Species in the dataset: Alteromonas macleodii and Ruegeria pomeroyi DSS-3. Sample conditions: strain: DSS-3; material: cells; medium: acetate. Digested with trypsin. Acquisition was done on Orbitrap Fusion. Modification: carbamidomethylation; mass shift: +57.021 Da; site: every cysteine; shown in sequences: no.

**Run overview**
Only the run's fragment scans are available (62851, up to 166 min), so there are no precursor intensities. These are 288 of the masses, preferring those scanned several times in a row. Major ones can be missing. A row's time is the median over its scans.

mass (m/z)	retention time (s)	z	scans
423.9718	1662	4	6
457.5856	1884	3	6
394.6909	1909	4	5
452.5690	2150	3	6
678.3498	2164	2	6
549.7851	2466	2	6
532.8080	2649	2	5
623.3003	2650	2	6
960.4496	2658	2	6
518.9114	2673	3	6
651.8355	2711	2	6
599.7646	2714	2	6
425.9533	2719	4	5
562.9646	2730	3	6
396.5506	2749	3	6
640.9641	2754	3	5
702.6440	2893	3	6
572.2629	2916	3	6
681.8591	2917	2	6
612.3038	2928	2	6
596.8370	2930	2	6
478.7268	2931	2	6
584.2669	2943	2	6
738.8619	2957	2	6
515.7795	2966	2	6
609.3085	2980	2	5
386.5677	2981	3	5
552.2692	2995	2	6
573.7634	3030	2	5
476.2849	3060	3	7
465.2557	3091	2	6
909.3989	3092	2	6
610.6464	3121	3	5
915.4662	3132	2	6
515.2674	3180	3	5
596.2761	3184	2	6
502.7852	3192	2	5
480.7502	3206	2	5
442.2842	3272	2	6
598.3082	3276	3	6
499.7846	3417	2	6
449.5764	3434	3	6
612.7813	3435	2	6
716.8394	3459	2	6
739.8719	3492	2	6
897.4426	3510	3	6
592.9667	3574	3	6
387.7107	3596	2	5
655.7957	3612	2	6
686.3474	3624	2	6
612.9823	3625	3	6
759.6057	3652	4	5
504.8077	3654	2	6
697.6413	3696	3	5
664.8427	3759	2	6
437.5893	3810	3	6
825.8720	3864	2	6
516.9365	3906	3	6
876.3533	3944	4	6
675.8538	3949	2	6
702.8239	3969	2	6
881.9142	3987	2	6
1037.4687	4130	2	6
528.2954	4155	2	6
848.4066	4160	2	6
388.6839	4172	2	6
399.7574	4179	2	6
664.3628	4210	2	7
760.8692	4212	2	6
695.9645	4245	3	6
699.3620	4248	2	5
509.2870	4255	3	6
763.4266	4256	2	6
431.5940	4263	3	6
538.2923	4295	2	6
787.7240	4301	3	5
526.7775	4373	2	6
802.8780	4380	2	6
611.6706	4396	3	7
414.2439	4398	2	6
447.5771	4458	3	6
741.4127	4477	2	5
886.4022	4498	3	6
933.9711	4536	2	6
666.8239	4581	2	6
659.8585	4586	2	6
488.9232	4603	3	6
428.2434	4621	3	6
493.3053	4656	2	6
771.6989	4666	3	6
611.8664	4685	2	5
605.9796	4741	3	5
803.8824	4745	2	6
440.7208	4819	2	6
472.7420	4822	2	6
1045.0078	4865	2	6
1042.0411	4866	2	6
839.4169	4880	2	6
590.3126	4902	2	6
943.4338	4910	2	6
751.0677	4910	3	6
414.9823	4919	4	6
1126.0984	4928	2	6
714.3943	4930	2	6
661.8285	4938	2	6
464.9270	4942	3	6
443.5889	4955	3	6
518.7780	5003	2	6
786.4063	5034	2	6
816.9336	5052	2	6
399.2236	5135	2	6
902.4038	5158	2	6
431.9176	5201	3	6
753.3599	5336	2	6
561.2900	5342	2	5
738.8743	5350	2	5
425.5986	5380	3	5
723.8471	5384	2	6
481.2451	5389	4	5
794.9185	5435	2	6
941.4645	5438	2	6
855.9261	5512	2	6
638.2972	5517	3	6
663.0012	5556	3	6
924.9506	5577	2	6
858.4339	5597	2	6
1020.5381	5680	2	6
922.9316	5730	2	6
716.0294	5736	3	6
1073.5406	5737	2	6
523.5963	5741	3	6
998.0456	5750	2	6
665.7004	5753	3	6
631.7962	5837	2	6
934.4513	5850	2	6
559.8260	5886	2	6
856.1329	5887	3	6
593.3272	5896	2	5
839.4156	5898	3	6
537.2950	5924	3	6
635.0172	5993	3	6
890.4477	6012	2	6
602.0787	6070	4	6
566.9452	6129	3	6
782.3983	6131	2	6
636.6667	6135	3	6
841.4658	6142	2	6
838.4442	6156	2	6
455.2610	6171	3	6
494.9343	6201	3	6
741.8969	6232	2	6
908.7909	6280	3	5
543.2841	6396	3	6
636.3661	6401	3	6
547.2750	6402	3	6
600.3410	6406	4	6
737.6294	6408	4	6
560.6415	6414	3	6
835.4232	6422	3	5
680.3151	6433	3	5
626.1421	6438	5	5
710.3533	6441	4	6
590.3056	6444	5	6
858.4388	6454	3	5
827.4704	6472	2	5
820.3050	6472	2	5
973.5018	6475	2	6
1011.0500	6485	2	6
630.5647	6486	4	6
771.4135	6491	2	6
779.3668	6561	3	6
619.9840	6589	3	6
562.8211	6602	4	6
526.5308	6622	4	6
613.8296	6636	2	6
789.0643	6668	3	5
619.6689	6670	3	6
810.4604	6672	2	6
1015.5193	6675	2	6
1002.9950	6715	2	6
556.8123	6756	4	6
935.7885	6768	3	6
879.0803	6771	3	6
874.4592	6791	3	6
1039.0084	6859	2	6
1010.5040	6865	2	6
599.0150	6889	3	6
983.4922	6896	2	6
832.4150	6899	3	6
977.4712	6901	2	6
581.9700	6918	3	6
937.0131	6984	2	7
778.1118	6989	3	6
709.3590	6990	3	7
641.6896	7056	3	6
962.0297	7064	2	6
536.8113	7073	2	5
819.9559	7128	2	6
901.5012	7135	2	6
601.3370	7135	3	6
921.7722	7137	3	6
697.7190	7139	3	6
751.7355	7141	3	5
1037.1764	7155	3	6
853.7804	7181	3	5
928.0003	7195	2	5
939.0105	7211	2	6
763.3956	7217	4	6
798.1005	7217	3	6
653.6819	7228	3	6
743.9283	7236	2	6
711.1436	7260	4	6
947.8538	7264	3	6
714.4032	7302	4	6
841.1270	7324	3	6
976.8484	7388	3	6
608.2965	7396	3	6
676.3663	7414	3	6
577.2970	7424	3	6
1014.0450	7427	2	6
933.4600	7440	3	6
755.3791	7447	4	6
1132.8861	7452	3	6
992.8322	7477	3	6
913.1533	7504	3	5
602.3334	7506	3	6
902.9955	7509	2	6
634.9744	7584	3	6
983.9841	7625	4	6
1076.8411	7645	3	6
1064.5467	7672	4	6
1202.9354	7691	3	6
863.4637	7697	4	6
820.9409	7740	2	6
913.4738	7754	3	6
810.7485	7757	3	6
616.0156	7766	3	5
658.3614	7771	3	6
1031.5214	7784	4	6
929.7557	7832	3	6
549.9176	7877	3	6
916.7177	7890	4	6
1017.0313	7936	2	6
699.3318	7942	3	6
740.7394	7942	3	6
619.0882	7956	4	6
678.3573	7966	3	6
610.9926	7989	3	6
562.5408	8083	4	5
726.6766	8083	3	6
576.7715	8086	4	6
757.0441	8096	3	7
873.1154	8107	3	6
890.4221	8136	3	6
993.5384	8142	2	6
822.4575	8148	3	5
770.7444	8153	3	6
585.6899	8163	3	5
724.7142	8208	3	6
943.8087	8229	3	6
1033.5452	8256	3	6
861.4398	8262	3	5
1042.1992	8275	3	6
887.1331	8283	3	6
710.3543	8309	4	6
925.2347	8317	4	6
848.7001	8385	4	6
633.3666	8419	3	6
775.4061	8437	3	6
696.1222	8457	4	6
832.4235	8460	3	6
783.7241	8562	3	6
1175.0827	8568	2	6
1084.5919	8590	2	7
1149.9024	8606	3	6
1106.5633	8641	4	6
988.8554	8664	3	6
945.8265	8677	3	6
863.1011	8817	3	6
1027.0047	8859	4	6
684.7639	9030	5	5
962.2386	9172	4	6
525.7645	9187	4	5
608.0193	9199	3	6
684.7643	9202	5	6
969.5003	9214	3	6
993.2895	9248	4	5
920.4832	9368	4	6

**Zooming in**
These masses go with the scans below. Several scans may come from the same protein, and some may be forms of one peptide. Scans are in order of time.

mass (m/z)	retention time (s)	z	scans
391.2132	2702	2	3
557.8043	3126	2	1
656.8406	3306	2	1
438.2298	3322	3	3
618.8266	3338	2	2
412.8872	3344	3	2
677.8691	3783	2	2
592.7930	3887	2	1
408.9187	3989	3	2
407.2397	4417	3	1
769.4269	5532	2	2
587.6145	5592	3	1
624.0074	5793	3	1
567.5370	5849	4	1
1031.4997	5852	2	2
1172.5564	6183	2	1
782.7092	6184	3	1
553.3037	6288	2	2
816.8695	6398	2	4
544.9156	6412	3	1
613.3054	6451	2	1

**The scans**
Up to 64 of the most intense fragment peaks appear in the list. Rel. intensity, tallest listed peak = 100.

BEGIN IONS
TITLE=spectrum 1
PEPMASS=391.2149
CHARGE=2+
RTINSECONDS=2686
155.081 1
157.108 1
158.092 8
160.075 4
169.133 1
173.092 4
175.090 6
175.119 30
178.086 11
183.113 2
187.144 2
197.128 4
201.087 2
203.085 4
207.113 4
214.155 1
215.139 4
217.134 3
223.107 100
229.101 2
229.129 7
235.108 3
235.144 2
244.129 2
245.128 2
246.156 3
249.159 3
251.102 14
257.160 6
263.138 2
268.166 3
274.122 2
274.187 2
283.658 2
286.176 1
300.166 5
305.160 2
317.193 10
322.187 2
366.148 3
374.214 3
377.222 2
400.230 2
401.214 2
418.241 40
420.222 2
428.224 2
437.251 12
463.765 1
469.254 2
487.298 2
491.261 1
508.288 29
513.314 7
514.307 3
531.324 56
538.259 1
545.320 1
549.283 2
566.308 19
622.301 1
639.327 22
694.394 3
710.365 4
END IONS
Leading candidate: SYLTAAR 0.99
Protein: Indole-3-glycerol phosphate synthase (trpC, Q5LRH7)
What each peak is: 155.08 internal TA-H2O | 157.11 y1-H2O | 158.09 y1-NH3 | 173.09 internal TA | 175.12 y1 | 187.14 internal LT-CO | 197.13 internal LT-H2O | 215.14 internal LT | 223.11 a2 | 229.13 y2-NH3 | 244.13 internal TAA | 246.16 y2 | 251.10 b2 | 257.16 y5-H2O++ | 268.17 internal LTA-H2O | 286.18 internal LTA | 300.17 y3-NH3 | 317.19 y3 | 400.23 y4-H2O | 401.21 y4-NH3 | 418.24 y4 | 513.31 y5-H2O | 531.32 y5 | 694.39 y6

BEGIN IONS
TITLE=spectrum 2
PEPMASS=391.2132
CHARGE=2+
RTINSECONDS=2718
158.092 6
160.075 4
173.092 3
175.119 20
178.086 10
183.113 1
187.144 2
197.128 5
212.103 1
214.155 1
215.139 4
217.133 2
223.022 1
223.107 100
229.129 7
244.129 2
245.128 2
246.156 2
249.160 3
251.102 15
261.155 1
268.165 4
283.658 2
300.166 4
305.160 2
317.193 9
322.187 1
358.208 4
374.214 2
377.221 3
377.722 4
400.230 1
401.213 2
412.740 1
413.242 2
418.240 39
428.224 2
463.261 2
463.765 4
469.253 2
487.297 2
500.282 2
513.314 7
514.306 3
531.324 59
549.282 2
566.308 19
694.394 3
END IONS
Same precursor as scan 1. Shared peaks include scan 1's b2, y1, y2, y3, y4, y5 and y6.
Leading candidate: SYLTAAR 0.99
Protein: Indole-3-glycerol phosphate synthase (trpC, Q5LRH7)
What each peak is: 158.09 y1-NH3 | 173.09 internal TA | 175.12 y1 | 187.14 internal LT-CO | 197.13 internal LT-H2O | 215.14 internal LT | 223.11 a2 | 229.13 y2-NH3 | 244.13 internal TAA | 246.16 y2 | 251.10 b2 | 300.17 y3-NH3 | 317.19 y3 | 400.23 y4-H2O | 401.21 y4-NH3 | 418.24 y4 | 513.31 y5-H2O | 531.32 y5 | 694.39 y6

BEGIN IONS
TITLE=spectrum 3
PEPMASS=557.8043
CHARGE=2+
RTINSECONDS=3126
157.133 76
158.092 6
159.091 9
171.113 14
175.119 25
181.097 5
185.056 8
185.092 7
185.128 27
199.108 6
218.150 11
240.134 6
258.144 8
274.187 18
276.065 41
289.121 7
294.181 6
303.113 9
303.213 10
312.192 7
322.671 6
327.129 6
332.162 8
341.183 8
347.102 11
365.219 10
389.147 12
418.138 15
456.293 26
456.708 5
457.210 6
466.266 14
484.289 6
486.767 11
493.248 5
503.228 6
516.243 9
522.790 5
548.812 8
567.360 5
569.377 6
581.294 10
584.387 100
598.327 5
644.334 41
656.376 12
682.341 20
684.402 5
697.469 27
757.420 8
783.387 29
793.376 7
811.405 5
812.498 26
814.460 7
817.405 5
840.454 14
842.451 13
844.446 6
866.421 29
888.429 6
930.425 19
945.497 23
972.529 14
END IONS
Leading candidate: AACDLPALRK 0.99
Protein: Indole-3-glycerol phosphate synthase (trpC, Q5LRH7)
What each peak is: 303.11 b3 | 303.21 y2 | 347.10 internal ACD | 389.15 internal CDL | 418.14 b4 | 486.77 y8++ | 567.36 y5-NH3 | 584.39 y5 | 697.47 y6 | 812.50 y7 | 972.53 y8
Probable co-eluting peptide: AIM[Oxidation]TTDTFAK (2+, m/z 557.78): 185.13 b2 | 218.15 y2 | 332.16 b3 | 365.22 y3 | 466.27 y4 | 581.29 y5 | 682.34 y6 | 783.39 y7 | 930.43 y8

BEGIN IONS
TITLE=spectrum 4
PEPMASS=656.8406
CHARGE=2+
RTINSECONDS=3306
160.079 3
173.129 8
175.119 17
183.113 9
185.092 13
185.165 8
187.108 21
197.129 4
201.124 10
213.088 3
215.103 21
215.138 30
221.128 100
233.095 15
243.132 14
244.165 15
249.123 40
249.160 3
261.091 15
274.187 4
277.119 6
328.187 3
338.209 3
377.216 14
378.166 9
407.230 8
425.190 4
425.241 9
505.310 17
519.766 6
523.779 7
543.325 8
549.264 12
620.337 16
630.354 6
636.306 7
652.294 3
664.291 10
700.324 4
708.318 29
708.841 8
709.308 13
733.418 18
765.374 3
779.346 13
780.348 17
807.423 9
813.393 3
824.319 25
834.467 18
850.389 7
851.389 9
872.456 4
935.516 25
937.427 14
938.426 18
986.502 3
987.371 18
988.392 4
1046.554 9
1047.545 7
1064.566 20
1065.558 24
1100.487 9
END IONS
Leading candidate: TFETTLDTTRK 0.99
Protein: Indole-3-glycerol phosphate synthase (trpC, Q5LRH7)
What each peak is: 221.13 a2 | 249.12 b2 | 378.17 b3 | 505.31 y4 | 523.78 y9-H2O++ | 620.34 y5 | 733.42 y6 | 834.47 y7 | 935.52 y8 | 1046.55 y9-H2O | 1064.57 y9
Probable co-eluting peptide: EILSIGSGGGGGGGGGGASGGGKPK (3+, m/z 657.67): 243.13 b2 | 244.17 y2 | 543.33 y6 | 630.35 y7 | 872.46 y11 | 986.50 y13

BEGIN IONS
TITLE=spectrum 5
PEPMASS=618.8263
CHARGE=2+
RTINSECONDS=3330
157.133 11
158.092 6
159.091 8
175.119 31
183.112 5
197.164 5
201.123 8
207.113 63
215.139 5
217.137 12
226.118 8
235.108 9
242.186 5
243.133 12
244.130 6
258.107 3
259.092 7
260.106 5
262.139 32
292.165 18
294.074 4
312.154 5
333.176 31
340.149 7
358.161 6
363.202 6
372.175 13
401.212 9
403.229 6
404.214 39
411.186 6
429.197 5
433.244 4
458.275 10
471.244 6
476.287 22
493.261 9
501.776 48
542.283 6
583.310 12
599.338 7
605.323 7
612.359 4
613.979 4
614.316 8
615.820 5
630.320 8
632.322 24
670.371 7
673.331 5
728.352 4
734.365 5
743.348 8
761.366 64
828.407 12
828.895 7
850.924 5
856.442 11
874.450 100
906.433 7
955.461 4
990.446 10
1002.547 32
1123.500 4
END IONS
Leading candidate: AYKLEEVAADK 0.99
Protein: Indole-3-glycerol phosphate synthase (trpC, Q5LRH7)
What each peak is: 207.11 a2 | 215.14 internal LE-CO | 235.11 b2 | 242.19 internal KL | 243.13 internal LE | 244.13 y2-H2O | 258.11 internal AAD | 259.09 internal EE | 262.14 y2 | 292.17 internal YK | 333.18 y3 | 340.15 internal EEV-H2O | 358.16 internal EEV | 363.20 b3 | 372.18 internal LEE | 404.21 y4 | 429.20 internal EEVA | 458.28 b4-H2O | 471.24 internal LEEV | 476.29 b4 | 493.26 y9-NH3++ | 501.78 y9++ | 583.31 y10++ | 605.32 b5 | 614.32 y6-H2O | 632.32 y6 | 734.37 b6 | 761.37 y7 | 856.44 y8-H2O | 874.45 y8 | 1002.55 y9

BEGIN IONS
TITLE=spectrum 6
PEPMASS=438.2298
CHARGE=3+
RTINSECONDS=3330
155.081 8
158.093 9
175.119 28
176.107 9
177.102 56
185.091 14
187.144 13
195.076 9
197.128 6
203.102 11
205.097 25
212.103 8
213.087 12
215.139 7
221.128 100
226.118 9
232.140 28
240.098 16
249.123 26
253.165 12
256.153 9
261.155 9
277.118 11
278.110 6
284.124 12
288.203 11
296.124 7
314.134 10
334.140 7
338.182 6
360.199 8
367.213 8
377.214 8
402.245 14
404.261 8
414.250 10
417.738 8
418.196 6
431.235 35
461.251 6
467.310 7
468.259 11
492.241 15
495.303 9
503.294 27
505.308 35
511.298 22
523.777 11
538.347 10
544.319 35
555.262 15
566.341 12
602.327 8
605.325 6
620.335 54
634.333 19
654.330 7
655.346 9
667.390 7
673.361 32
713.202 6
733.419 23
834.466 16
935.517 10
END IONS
The same neutral mass as scan 4, at another charge and at about the same time. Recurring here: that scan's b2, y4, y5, y6, y7 and y8.
Leading candidate: TFETTLDTTRK 0.99
Protein: Indole-3-glycerol phosphate synthase (trpC, Q5LRH7)
What each peak is: 221.13 a2 | 249.12 b2 | 367.21 y6++ | 404.26 y3 | 417.74 y7++ | 468.26 y8++ | 505.31 y4 | 523.78 y9-H2O++ | 602.33 y5-H2O | 620.34 y5 | 733.42 y6 | 834.47 y7 | 935.52 y8
Probable co-eluting peptide: GFEIAQGR (2+, m/z 439.23): 175.12 y1 | 205.10 b2 | 232.14 y2 | 334.14 b3 | 360.20 y3 | 431.24 y4 | 544.32 y5 | 673.36 y6

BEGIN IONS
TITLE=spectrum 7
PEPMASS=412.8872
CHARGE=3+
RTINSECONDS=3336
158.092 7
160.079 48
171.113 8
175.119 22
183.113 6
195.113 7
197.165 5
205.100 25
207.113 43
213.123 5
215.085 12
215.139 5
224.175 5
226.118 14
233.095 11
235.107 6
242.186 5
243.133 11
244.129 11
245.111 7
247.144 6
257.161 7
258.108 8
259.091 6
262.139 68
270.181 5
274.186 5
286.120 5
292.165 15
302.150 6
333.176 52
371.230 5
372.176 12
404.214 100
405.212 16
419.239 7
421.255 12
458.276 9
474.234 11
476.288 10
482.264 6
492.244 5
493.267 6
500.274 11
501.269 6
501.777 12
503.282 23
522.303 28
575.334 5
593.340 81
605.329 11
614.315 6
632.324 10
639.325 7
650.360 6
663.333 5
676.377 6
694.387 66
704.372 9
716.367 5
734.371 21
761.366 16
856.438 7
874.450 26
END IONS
The same neutral mass as scan 5, at another charge and at about the same time. Shared peaks include that scan's b6, y2, y3, y4, y6, y7, y8 and y9++.
Leading candidate: AYKLEEVAADK 0.99
Protein: Indole-3-glycerol phosphate synthase (trpC, Q5LRH7)
What each peak is: 171.11 internal VA | 207.11 a2 | 215.14 internal LE-CO | 235.11 b2 | 242.19 internal KL | 243.13 internal LE | 244.13 y2-H2O | 245.11 y2-NH3 | 258.11 internal AAD | 259.09 internal EE | 262.14 y2 | 292.17 internal YK | 333.18 y3 | 371.23 internal KLE | 372.18 internal LEE | 404.21 y4 | 458.28 b4-H2O | 476.29 b4 | 493.27 y9-NH3++ | 500.27 internal KLEE | 501.78 y9++ | 503.28 y5 | 605.33 b5 | 614.32 y6-H2O | 632.32 y6 | 716.37 b6-H2O | 734.37 b6 | 761.37 y7 | 856.44 y8-H2O | 874.45 y8
Probable co-eluting peptide: MTATFVR (2+, m/z 413.22): 175.12 y1 | 233.10 b2 | 274.19 y2 | 421.26 y3 | 522.30 y4 | 593.34 y5 | 694.39 y6

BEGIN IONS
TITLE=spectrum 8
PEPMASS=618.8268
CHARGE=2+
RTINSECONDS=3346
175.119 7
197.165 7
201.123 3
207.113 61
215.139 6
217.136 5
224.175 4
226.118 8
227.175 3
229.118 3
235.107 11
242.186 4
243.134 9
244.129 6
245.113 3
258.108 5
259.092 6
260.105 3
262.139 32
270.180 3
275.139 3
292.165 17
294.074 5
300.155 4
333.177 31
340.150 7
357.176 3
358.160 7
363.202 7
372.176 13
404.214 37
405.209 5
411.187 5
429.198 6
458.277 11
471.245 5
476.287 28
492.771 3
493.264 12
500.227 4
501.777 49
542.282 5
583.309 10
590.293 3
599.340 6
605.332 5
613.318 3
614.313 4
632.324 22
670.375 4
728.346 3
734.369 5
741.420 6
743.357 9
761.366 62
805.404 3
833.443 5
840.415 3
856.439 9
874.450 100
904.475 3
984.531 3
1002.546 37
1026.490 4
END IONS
Same neutral mass as scan 7, in a different charge state and at about the same time. The peaks in common include that scan's b6, y2, y3, y4, y6, y7, y8 and y9++.
Leading candidate: AYKLEEVAADK 0.99
Protein: Indole-3-glycerol phosphate synthase (trpC, Q5LRH7)
What each peak is: 201.12 internal EV-CO | 207.11 a2 | 215.14 internal LE-CO | 229.12 internal EV | 235.11 b2 | 242.19 internal KL | 243.13 internal LE | 244.13 y2-H2O | 245.11 y2-NH3 | 258.11 internal AAD | 259.09 internal EE | 262.14 y2 | 292.17 internal YK | 300.16 internal EVA | 333.18 y3 | 340.15 internal EEV-H2O | 357.18 internal VAAD | 358.16 internal EEV | 363.20 b3 | 372.18 internal LEE | 404.21 y4 | 429.20 internal EEVA | 458.28 b4-H2O | 471.25 internal LEEV | 476.29 b4 | 492.77 y9-H2O++ | 493.26 y9-NH3++ | 501.78 y9++ | 583.31 y10++ | 605.33 b5 | 614.31 y6-H2O | 632.32 y6 | 734.37 b6 | 743.36 y7-H2O | 761.37 y7 | 833.44 b7 | 856.44 y8-H2O | 874.45 y8 | 904.48 b8 | 984.53 y9-H2O | 1002.55 y9

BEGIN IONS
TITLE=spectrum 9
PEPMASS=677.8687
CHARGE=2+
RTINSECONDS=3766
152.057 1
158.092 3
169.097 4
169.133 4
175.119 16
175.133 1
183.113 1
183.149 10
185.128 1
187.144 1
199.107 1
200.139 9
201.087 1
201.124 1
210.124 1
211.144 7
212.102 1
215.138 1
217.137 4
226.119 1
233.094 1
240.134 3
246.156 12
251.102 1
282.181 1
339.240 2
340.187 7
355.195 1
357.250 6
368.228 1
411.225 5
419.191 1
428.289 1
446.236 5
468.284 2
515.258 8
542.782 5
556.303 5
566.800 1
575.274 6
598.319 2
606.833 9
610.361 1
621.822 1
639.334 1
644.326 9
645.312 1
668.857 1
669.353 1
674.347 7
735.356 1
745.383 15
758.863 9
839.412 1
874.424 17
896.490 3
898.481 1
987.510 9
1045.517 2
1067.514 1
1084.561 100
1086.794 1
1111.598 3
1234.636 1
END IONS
Leading candidate: AAKPLEAVEAEAR 0.99
Protein: Indole-3-glycerol phosphate synthase (trpC, Q5LRH7)
What each peak is: 158.09 y1-NH3 | 175.12 y1 | 183.15 internal PL-CO | 200.14 internal AK | 201.09 internal EA | 211.14 internal PL | 246.16 y2 | 339.24 internal KPL | 340.19 internal PLE | 368.23 b4 | 411.23 internal PLEA | 446.24 y4 | 468.28 internal KPLE | 542.78 y10++ | 575.27 y5 | 598.32 y11-NH3++ | 606.83 y11++ | 610.36 b6 | 639.33 internal PLEAVE | 669.35 precursor-NH3++ | 674.35 y6 | 745.38 y7 | 874.42 y8 | 987.51 y9 | 1084.56 y10

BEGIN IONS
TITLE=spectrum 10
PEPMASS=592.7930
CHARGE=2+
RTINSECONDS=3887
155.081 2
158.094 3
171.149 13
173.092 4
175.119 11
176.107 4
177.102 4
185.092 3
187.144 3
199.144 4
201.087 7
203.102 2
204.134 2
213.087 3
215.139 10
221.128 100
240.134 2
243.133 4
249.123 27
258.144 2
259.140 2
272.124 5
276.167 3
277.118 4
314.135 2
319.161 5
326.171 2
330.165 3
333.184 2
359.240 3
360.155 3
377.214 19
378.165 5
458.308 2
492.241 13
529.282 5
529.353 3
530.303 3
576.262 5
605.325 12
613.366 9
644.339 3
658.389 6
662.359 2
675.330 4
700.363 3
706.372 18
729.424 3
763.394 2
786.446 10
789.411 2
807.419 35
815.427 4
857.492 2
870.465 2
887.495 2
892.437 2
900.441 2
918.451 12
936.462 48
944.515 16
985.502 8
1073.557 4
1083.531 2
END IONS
Relative to scan 4, this peptide measures about 128.10 Da lighter. Shared peaks include that scan's b2 and b3. Moved by the same mass: scan 4's y4 to 377.21 (y3 here), y5 to 492.24 (y4 here), y6 to 605.33 (y5 here), y7 to 706.37 (y6 here), y8 to 807.42 (y7 here).
Leading candidate: TFETTLDTTR 0.99
Protein: Indole-3-glycerol phosphate synthase (trpC, Q5LRH7)
What each peak is: 158.09 y1-NH3 | 175.12 y1 | 185.09 internal TT-H2O | 187.14 internal TL-CO | 203.10 internal TT | 215.14 internal TL | 221.13 a2 | 249.12 b2 | 259.14 y2-NH3 | 276.17 y2 | 277.12 internal FE | 330.17 internal TLD | 360.16 b3-H2O | 377.21 y3 | 378.17 b3 | 492.24 y4 | 605.33 y5 | 675.33 b6-H2O | 706.37 y6 | 789.41 y7-H2O | 807.42 y7 | 918.45 y8-H2O | 936.46 y8 | 1083.53 y9

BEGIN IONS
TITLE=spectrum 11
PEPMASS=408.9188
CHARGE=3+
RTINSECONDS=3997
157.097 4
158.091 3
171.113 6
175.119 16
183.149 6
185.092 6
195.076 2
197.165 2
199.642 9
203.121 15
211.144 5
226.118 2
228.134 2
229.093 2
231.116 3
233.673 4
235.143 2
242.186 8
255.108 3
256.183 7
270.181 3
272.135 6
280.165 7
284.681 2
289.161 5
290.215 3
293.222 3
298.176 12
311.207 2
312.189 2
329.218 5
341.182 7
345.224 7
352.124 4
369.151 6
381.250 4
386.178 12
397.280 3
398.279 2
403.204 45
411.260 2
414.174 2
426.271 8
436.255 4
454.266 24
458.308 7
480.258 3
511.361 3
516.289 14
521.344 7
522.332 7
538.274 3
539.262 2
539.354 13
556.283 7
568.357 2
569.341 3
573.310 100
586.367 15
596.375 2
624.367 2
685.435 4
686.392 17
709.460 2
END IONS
Leading candidate: LKSPLIGINNR 0.99
Protein: Indole-3-glycerol phosphate synthase (trpC, Q5LRH7)
What each peak is: 157.10 internal SP-CO | 158.09 y1-NH3 | 171.11 internal IG | 175.12 y1 | 183.15 internal PL-CO | 185.09 internal SP | 211.14 internal PL | 228.13 internal IN | 229.09 internal NN | 242.19 b2 | 270.18 b5++ | 272.14 y2-NH3 | 280.17 internal SPL-H2O | 289.16 y2 | 298.18 internal SPL | 311.21 b3-H2O | 312.19 b3-NH3 | 329.22 b3 | 381.25 internal PLIG | 386.18 y3-NH3 | 397.28 internal LIGI | 398.28 a4 | 403.20 y3 | 411.26 internal SPLI | 426.27 b4 | 511.36 a5 | 516.29 y4 | 521.34 b5-H2O | 522.33 b5-NH3 | 539.35 b5 | 556.28 y5-NH3 | 573.31 y5 | 686.39 y6 | 709.46 b7

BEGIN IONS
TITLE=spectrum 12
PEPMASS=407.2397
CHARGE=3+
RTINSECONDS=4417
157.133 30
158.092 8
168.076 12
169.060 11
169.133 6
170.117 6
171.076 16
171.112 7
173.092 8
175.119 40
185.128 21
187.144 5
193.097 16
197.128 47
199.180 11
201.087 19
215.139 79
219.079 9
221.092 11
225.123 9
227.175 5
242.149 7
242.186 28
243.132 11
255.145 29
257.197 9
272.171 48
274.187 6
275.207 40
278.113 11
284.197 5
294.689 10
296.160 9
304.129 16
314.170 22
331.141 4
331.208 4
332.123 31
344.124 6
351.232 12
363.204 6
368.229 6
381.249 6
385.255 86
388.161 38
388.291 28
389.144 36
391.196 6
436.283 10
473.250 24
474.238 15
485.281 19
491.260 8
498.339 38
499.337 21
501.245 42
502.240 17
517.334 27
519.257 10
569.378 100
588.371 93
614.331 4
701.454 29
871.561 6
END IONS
Leading candidate: QGYGLIAEIKK 0.99
Protein: Indole-3-glycerol phosphate synthase (trpC, Q5LRH7)
What each peak is: 158.09 a2 | 168.08 b2-H2O | 169.06 b2-NH3 | 257.20 y2-H2O | 275.21 y2 | 278.11 internal GYG | 284.20 internal GLI | 294.69 y5++ | 296.16 internal IAE-H2O | 314.17 internal IAE | 331.14 b3-H2O | 332.12 b3-NH3 | 351.23 y6++ | 388.16 b4-H2O | 388.29 y3 | 389.14 b4-NH3 | 391.20 internal GYGL | 436.28 y8++ | 491.26 a5 | 501.25 b5-H2O | 517.33 y4 | 519.26 b5 | 588.37 y5 | 614.33 b6-H2O | 701.45 y6 | 871.56 y8

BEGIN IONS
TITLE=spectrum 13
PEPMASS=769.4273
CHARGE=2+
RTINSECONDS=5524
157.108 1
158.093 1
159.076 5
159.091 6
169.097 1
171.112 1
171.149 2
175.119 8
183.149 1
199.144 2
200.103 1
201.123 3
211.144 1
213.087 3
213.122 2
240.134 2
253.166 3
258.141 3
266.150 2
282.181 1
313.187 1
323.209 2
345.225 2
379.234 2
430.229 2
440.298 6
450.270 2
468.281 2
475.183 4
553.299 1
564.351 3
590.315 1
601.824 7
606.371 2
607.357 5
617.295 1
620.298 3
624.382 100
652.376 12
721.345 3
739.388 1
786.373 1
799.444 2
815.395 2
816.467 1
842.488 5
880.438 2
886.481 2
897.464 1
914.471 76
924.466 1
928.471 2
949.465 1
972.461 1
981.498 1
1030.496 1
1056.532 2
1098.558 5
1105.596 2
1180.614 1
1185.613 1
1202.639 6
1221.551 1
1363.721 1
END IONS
Leading candidate: GLIRPDFDPPALAR 0.99
Protein: Indole-3-glycerol phosphate synthase (trpC, Q5LRH7)
What each peak is: 157.11 y1-H2O | 158.09 y1-NH3 | 169.10 internal PA | 171.11 b2 | 175.12 y1 | 213.09 internal PD | 266.15 internal PPA | 282.18 internal PAL | 379.23 internal PPAL | 440.30 b4 | 450.27 internal PPALA | 475.18 internal PDFD | 590.32 b11++ | 607.36 y6-NH3 | 624.38 y6 | 652.38 b6 | 799.44 b7 | 886.48 y8 | 914.47 b8 | 1098.56 y10

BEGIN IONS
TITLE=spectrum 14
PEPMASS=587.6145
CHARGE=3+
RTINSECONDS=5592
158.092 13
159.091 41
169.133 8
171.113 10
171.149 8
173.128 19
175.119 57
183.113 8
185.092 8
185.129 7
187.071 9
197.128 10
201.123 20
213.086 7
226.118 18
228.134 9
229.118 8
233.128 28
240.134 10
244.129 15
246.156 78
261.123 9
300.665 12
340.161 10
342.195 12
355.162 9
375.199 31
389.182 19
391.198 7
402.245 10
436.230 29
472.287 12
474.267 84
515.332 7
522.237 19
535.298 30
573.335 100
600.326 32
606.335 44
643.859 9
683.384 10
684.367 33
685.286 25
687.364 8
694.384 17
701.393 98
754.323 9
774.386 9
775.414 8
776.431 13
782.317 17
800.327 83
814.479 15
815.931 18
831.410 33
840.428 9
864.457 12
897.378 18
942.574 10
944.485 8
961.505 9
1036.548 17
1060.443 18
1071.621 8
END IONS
Leading candidate: KDFMYDPYQVVEAR 0.99
Protein: Indole-3-glycerol phosphate synthase (trpC, Q5LRH7)
What each peak is: 158.09 y1-NH3 | 175.12 y1 | 185.09 internal DP-CO | 201.12 internal VE-CO | 213.09 internal DP | 226.12 b2-H2O | 228.13 internal QV | 229.12 internal VE | 233.13 internal PY-CO | 244.13 b2 | 246.16 y2 | 261.12 internal PY | 342.20 y6-H2O++ | 375.20 y3 | 389.18 internal PYQ | 391.20 b3 | 474.27 y4 | 522.24 b4 | 573.34 y5 | 683.38 y6-H2O | 684.37 y6-NH3 | 701.39 y6 | 782.32 b6-H2O | 800.33 b6 | 864.46 y7 | 897.38 b7 | 944.49 y8-NH3 | 961.51 y8 | 1060.44 b8

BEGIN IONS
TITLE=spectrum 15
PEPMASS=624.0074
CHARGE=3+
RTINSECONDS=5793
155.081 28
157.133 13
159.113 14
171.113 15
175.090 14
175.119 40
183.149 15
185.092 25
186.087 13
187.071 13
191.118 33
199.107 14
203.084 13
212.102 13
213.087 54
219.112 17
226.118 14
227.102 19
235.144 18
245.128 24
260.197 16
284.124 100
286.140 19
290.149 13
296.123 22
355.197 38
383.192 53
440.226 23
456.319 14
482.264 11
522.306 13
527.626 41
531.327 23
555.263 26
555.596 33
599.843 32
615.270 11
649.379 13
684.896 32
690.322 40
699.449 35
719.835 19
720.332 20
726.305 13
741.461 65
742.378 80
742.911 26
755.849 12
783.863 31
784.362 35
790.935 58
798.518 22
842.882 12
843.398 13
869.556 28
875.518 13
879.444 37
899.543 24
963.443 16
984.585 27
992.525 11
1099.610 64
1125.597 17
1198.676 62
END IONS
Leading candidate: AAFPDAVVDDAVSRPVLK 0.99
Protein: Dephospho-CoA kinase (coaE, Q5LLN2)
What each peak is: 260.20 y2 | 284.12 internal PDA | 286.14 internal DAV | 290.15 b3 | 383.19 internal PDAV | 456.32 y4 | 482.26 internal PDAVV | 527.63 y15+++ | 599.84 y11++ | 649.38 y12++ | 684.90 y13++ | 699.45 y6 | 790.94 y15++ | 798.52 y7 | 869.56 y8 | 984.59 y9 | 1099.61 y10 | 1198.68 y11

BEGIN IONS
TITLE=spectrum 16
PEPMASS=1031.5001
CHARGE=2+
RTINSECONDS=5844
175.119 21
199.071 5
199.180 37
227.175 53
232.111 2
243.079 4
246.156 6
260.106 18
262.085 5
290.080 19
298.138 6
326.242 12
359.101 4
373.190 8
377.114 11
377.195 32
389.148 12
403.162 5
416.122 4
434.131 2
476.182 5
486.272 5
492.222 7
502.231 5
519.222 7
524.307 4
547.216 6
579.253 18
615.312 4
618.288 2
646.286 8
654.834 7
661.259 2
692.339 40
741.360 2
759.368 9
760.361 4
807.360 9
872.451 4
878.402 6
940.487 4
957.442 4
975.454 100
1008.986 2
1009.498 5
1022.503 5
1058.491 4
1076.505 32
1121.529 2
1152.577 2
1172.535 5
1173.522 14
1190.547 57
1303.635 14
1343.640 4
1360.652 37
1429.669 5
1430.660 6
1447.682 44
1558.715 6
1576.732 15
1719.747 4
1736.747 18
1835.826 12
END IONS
Leading candidate: IIVCESGLNTPADLSDMAR 0.99
Protein: Indole-3-glycerol phosphate synthase (trpC, Q5LRH7)
What each peak is: 175.12 y1 | 199.18 a2 | 227.18 b2 | 232.11 internal VC-CO | 246.16 y2 | 260.11 internal VC | 262.09 internal CE-CO | 290.08 internal CE | 326.24 b3 | 359.10 internal CES-H2O | 373.19 internal IVC | 377.11 internal CES | 377.20 y3 | 389.15 internal VCE | 434.13 internal CESG | 476.18 internal VCES | 486.27 b4 | 492.22 y4 | 502.23 internal IVCE | 579.25 y5 | 615.31 b5 | 692.34 y6 | 741.36 b7-H2O | 759.37 b7 | 807.36 y7 | 872.45 b8 | 878.40 y8 | 957.44 y9-H2O | 975.45 y9 | 1022.50 precursor-H2O++ | 1058.49 y10-H2O | 1076.51 y10 | 1172.54 y11-H2O | 1173.52 y11-NH3 | 1190.55 y11 | 1303.64 y12 | 1360.65 y13 | 1429.67 y14-H2O | 1430.66 y14-NH3 | 1447.68 y14 | 1558.72 y15-H2O | 1576.73 y15 | 1719.75 y16-NH3 | 1736.75 y16 | 1835.83 y17

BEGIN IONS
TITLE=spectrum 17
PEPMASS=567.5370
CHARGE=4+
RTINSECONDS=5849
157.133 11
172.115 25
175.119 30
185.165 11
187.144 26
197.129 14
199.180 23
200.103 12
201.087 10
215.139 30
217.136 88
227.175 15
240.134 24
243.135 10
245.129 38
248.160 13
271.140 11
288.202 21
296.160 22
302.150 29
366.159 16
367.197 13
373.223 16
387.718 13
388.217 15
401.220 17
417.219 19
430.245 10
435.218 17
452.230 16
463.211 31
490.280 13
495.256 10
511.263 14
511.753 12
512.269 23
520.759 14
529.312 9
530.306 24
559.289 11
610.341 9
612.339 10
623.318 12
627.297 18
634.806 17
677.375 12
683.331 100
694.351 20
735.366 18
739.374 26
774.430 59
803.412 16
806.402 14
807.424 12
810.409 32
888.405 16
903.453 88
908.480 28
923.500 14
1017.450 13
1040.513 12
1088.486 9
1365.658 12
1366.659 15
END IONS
Leading candidate: MIEKPFGVPPMHPANMAMLR 0.99
Protein: Membrane protein, putative (SPO2582, Q5LQB1)
What each peak is: 175.12 y1 | 217.14 a2 | 245.13 b2 | 288.20 y2 | 302.15 internal PFG | 366.16 internal PMH | 373.22 internal KPF | 401.22 internal PFGV | 430.25 internal KPFG | 452.23 y8++ | 463.21 internal PPMH | 490.28 y4 | 520.76 y9++ | 634.81 y11++ | 683.33 y12++ | 735.37 y6 | 803.41 b7 | 806.40 y7 | 903.45 y8 | 1040.51 y9 | 1365.66 y12 | 1366.66 y12 isotope
Probable co-eluting peptide: ARPDAVEALPFLGQGR (3+, m/z 566.31): 417.22 y4 | 511.26 b5 | 530.31 y5 | 677.38 y6 | 739.37 b7 | 774.43 y7 | 810.41 b8 | 923.50 b9

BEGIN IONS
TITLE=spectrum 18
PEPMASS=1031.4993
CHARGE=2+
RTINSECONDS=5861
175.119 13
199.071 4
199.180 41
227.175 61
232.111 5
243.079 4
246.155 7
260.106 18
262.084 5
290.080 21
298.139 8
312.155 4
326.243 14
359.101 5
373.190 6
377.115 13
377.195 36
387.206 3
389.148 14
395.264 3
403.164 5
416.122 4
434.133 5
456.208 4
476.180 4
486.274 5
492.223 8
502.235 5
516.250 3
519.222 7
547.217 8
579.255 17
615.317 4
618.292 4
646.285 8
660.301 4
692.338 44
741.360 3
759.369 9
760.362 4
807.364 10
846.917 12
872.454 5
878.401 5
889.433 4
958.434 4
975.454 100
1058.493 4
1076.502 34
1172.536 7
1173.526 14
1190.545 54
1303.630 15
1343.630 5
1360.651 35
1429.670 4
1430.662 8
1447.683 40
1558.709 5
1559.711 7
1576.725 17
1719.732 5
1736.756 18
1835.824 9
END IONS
Same precursor as scan 16 and at about the same time. Shared peaks include scan 16's y10, y11, y12, y13, y14, y15, y16 and y17.
Leading candidate: IIVCESGLNTPADLSDMAR 0.99
Protein: Indole-3-glycerol phosphate synthase (trpC, Q5LRH7)
What each peak is: 175.12 y1 | 199.18 a2 | 227.18 b2 | 232.11 internal VC-CO | 246.16 y2 | 260.11 internal VC | 262.08 internal CE-CO | 290.08 internal CE | 326.24 b3 | 359.10 internal CES-H2O | 373.19 internal IVC | 377.12 internal CES | 377.20 y3 | 389.15 internal VCE | 434.13 internal CESG | 476.18 internal VCES | 486.27 b4 | 492.22 y4 | 502.24 internal IVCE | 579.26 y5 | 615.32 b5 | 692.34 y6 | 741.36 b7-H2O | 759.37 b7 | 807.36 y7 | 872.45 b8 | 878.40 y8 | 958.43 y9-NH3 | 975.45 y9 | 1058.49 y10-H2O | 1076.50 y10 | 1172.54 y11-H2O | 1173.53 y11-NH3 | 1190.55 y11 | 1303.63 y12 | 1343.63 y13-NH3 | 1360.65 y13 | 1429.67 y14-H2O | 1430.66 y14-NH3 | 1447.68 y14 | 1558.71 y15-H2O | 1559.71 y15-NH3 | 1576.73 y15 | 1719.73 y16-NH3 | 1736.76 y16 | 1835.82 y17

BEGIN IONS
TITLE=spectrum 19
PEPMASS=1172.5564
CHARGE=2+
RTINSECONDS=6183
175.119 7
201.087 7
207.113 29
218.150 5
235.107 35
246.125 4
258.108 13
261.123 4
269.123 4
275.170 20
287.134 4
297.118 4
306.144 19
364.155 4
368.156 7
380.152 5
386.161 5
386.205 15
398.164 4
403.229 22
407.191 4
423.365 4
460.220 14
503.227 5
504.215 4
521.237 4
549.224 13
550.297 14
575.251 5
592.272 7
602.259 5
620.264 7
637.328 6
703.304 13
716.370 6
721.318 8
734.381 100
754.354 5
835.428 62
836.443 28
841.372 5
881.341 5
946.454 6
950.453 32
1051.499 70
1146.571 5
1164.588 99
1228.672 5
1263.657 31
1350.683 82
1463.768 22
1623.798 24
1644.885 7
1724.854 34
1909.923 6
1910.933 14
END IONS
Leading candidate: AYAEGGATCLSVLTDTPSFQGAK 0.99
Protein: Indole-3-glycerol phosphate synthase (trpC, Q5LRH7)
What each peak is: 201.09 internal AE | 207.11 a2 | 218.15 y2 | 235.11 b2 | 258.11 internal AEG | 275.17 y3 | 287.13 internal GGAT | 306.14 b3 | 386.21 y4-NH3 | 403.23 y4 | 460.22 internal CLSV | 521.24 a6 | 549.22 b6 | 550.30 y5 | 592.27 a7 | 602.26 b7-H2O | 620.26 b7 | 637.33 y6 | 703.30 b8-H2O | 716.37 y7-H2O | 721.32 b8 | 734.38 y7 | 835.43 y8 | 881.34 b9 | 946.45 y19-H2O++ | 950.45 y9 | 1051.50 y10 | 1146.57 y11-H2O | 1164.59 y11 | 1263.66 y12 | 1350.68 y13 | 1463.77 y14 | 1623.80 y15 | 1724.85 y16 | 1909.92 y19

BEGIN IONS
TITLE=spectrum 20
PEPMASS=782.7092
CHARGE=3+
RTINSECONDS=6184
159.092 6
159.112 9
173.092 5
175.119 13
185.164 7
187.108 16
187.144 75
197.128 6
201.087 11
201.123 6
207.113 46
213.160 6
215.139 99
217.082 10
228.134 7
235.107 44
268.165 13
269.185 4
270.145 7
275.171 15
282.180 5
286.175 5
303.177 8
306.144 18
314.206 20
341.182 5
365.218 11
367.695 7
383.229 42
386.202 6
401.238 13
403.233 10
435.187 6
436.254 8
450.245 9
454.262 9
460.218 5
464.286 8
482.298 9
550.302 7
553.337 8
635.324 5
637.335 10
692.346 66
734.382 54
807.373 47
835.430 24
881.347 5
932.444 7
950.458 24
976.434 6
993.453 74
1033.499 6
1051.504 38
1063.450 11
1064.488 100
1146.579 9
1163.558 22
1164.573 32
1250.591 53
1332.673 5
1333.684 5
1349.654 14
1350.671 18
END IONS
Leading candidate: AYAEGGATCLSVLTDTPSFQGAK with an M+2 precursor 0.99
Protein: Indole-3-glycerol phosphate synthase (trpC, Q5LRH7)
What each peak is: 201.12 y2-NH3 | 207.11 a2 | 235.11 b2 | 275.17 y3 | 306.14 b3 | 314.21 internal VLT | 367.70 y7++ | 386.20 y4-NH3 | 401.24 internal SVLT | 403.23 y4 | 435.19 b4 | 460.22 internal CLSV | 550.30 y5 | 637.34 y6 | 734.38 y7 | 835.43 y8 | 881.35 b9 | 932.44 y9-H2O | 950.46 y9 | 1033.50 y10-H2O | 1051.50 y10 | 1063.45 b11-H2O | 1146.58 y11-H2O | 1164.57 y11 | 1332.67 y13-H2O | 1333.68 y13-H2O isotope

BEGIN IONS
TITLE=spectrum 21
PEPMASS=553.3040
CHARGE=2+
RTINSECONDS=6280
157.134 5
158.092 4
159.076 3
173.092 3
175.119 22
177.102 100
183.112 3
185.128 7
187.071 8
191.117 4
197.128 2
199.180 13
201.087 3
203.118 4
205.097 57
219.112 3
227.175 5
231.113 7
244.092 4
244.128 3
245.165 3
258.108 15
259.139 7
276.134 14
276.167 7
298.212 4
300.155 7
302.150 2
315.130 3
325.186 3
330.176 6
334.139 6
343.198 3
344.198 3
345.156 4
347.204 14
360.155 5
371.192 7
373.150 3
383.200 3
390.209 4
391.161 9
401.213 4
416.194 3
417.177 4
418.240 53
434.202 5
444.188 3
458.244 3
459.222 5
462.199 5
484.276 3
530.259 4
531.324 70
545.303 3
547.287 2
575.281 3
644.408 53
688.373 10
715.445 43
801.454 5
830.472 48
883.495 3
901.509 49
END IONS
Leading candidate: GFADALIAATR 0.99
Protein: Indole-3-glycerol phosphate synthase (trpC, Q5LRH7)
What each peak is: 157.13 internal AL-CO | 158.09 y1-NH3 | 159.08 internal AD-CO | 173.09 internal AT | 175.12 y1 | 177.10 a2 | 185.13 internal AL | 187.07 internal AD | 191.12 internal FA-CO | 199.18 internal LI-CO | 205.10 b2 | 219.11 internal FA | 227.18 internal LI | 244.13 internal AAT | 258.11 internal ADA | 259.14 y2-NH3 | 276.13 b3 | 276.17 y2 | 298.21 internal ALI | 300.16 internal DAL | 330.18 y3-NH3 | 334.14 internal FAD | 347.20 y3 | 371.19 internal ADAL | 373.15 b4-H2O | 391.16 b4 | 401.21 y4-NH3 | 418.24 y4 | 434.20 a5 | 444.19 b5-H2O | 462.20 b5 | 531.32 y5 | 547.29 a6 | 575.28 b6 | 644.41 y6 | 715.45 y7 | 830.47 y8 | 883.50 y9-H2O | 901.51 y9

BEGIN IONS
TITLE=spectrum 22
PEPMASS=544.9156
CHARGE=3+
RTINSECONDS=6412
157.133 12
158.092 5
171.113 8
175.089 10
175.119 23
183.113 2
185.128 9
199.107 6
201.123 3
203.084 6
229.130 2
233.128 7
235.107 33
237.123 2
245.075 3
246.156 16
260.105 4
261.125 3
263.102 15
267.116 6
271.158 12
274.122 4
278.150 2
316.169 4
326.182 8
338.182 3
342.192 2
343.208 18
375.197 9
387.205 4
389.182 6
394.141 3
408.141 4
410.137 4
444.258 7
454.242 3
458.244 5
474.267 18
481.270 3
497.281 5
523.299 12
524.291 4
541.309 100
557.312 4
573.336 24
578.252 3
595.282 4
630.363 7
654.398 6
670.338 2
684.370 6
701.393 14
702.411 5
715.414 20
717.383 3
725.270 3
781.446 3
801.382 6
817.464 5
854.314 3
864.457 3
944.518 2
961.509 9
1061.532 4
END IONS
Relative to scan 14, this peptide measures about 128.10 Da lighter. The peaks in common include scan 14's y1, y2, y3, y4, y5, y6, y7 and y8. Moved by the same mass: scan 14's b3 to 263.10 (b2 here), b4 to 394.14 (b3 here).
Leading candidate: DFMYDPYQVVEAR 0.99
Protein: Indole-3-glycerol phosphate synthase (trpC, Q5LRH7)
What each peak is: 158.09 y1-NH3 | 175.12 y1 | 229.13 y2-NH3 | 235.11 a2 | 246.16 y2 | 263.10 b2 | 342.19 y6-H2O++ | 375.20 y3 | 389.18 internal PYQ | 394.14 b3 | 410.14 internal MYD | 474.27 y4 | 573.34 y5 | 684.37 y6-NH3 | 701.39 y6 | 864.46 y7 | 961.51 y8

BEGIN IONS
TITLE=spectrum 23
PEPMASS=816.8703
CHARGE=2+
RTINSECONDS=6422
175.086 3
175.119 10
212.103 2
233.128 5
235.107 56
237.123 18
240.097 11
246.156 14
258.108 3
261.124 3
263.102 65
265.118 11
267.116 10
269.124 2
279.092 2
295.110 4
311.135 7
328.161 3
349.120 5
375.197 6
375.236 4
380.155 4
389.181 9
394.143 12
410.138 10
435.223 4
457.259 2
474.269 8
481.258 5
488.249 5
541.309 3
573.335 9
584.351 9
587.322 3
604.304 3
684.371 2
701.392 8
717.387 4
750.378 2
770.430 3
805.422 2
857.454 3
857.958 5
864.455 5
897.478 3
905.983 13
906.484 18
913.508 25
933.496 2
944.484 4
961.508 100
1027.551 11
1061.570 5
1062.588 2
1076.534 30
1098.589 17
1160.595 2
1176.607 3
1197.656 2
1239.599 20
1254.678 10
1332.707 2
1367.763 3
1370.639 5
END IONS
The same neutral mass as scan 22, in a different charge state and at about the same time. Shared peaks include that scan's y1, y2, y3, y4, y5, y6, y7 and y8.
Leading candidate: DFMYDPYQVVEAR 0.99
Protein: Indole-3-glycerol phosphate synthase (trpC, Q5LRH7)
What each peak is: 175.12 y1 | 233.13 internal PY-CO | 235.11 a2 | 246.16 y2 | 261.12 internal PY | 263.10 b2 | 267.12 internal MY-CO | 295.11 internal MY | 375.20 y3 | 389.18 internal PYQ | 394.14 b3 | 410.14 internal MYD | 474.27 y4 | 481.26 y8++ | 488.25 internal PYQV | 573.34 y5 | 587.32 internal PYQVV | 684.37 y6-NH3 | 701.39 y6 | 864.46 y7 | 944.48 y8-NH3 | 961.51 y8 | 1076.53 y9 | 1239.60 y10 | 1370.64 y11
Probable co-eluting peptide: EQACFPPGNLGVDKYWPVVNR (3+, m/z 816.07): 258.11 b2 | 584.35 y5 | 770.43 y6 | 933.50 y7 | 1176.61 y9 | 1332.71 y11

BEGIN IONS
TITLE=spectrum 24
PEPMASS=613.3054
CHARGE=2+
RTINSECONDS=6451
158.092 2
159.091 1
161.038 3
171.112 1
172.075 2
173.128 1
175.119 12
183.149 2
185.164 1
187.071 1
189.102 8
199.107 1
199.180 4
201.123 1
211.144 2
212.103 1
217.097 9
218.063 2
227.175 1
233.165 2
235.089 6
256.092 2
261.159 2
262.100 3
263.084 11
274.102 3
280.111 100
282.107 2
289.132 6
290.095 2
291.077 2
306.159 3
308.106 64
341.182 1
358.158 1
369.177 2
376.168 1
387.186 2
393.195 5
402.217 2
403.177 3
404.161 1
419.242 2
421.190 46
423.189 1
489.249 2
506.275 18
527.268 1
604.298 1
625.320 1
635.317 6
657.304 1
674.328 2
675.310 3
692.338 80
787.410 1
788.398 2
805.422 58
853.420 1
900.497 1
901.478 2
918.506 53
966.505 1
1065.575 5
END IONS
Leading candidate: CFLIGESLMR 0.99
Protein: Indole-3-glycerol phosphate synthase (trpC, Q5LRH7)
What each peak is: 158.09 y1-NH3 | 171.11 internal IG | 173.13 internal SL-CO | 175.12 y1 | 187.07 internal GE | 199.18 internal LI-CO | 201.12 internal SL | 227.18 internal LI | 233.17 internal FL-CO | 256.09 internal GES-H2O | 261.16 internal FL | 274.10 internal GES | 280.11 a2 | 289.13 y2-NH3 | 290.10 b2-H2O | 306.16 y2 | 308.11 b2 | 387.19 internal IGES | 393.20 a3 | 402.22 y3-NH3 | 403.18 b3-H2O | 419.24 y3 | 421.19 b3 | 489.25 y4-NH3 | 506.28 y4 | 604.30 precursor-H2O++ | 635.32 y5 | 674.33 y6-H2O | 675.31 y6-NH3 | 692.34 y6 | 787.41 y7-H2O | 788.40 y7-NH3 | 805.42 y7 | 900.50 y8-H2O | 901.48 y8-NH3 | 918.51 y8 | 1065.58 y9

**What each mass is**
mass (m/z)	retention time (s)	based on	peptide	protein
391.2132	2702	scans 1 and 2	SYLTAAR	trpC
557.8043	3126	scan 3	AACDLPALRK	trpC
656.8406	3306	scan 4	TFETTLDTTRK	trpC
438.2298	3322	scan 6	TFETTLDTTRK	trpC
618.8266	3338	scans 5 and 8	AYKLEEVAADK	trpC
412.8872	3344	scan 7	AYKLEEVAADK	trpC
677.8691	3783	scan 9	AAKPLEAVEAEAR	trpC
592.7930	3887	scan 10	TFETTLDTTR	trpC
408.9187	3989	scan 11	LKSPLIGINNR	trpC
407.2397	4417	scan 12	QGYGLIAEIKK	trpC
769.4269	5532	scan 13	GLIRPDFDPPALAR	trpC
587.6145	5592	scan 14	KDFMYDPYQVVEAR	trpC
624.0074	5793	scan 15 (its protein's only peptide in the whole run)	AAFPDAVVDDAVSRPVLK	coaE (rests on one peptide)
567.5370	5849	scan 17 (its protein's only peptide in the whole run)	MIEKPFGVPPMHPANMAMLR	Membrane protein, putative (Q5LQB1) (rests on one peptide)
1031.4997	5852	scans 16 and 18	IIVCESGLNTPADLSDMAR	trpC
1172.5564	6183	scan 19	AYAEGGATCLSVLTDTPSFQGAK	trpC
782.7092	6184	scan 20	AYAEGGATCLSVLTDTPSFQGAK with an M+2 precursor	trpC
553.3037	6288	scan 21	GFADALIAATR	trpC
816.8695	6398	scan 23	DFMYDPYQVVEAR	trpC
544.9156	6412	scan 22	DFMYDPYQVVEAR	trpC
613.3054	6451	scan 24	CFLIGESLMR	trpC

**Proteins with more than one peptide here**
- Scans 1, 2, 3, 4, 5, 6, 7, 8, 9, 10, 11, 12, 13, 14, 16, 18, 19, 20, 21, 22, 23 and 24: 15 peptides of Indole-3-glycerol phosphate synthase (trpC, Q5LRH7). These scans cover residues 11-34, 41-62, 68-134, 183-193, 197-207, 217-235 and 240-249 of its 270 residues.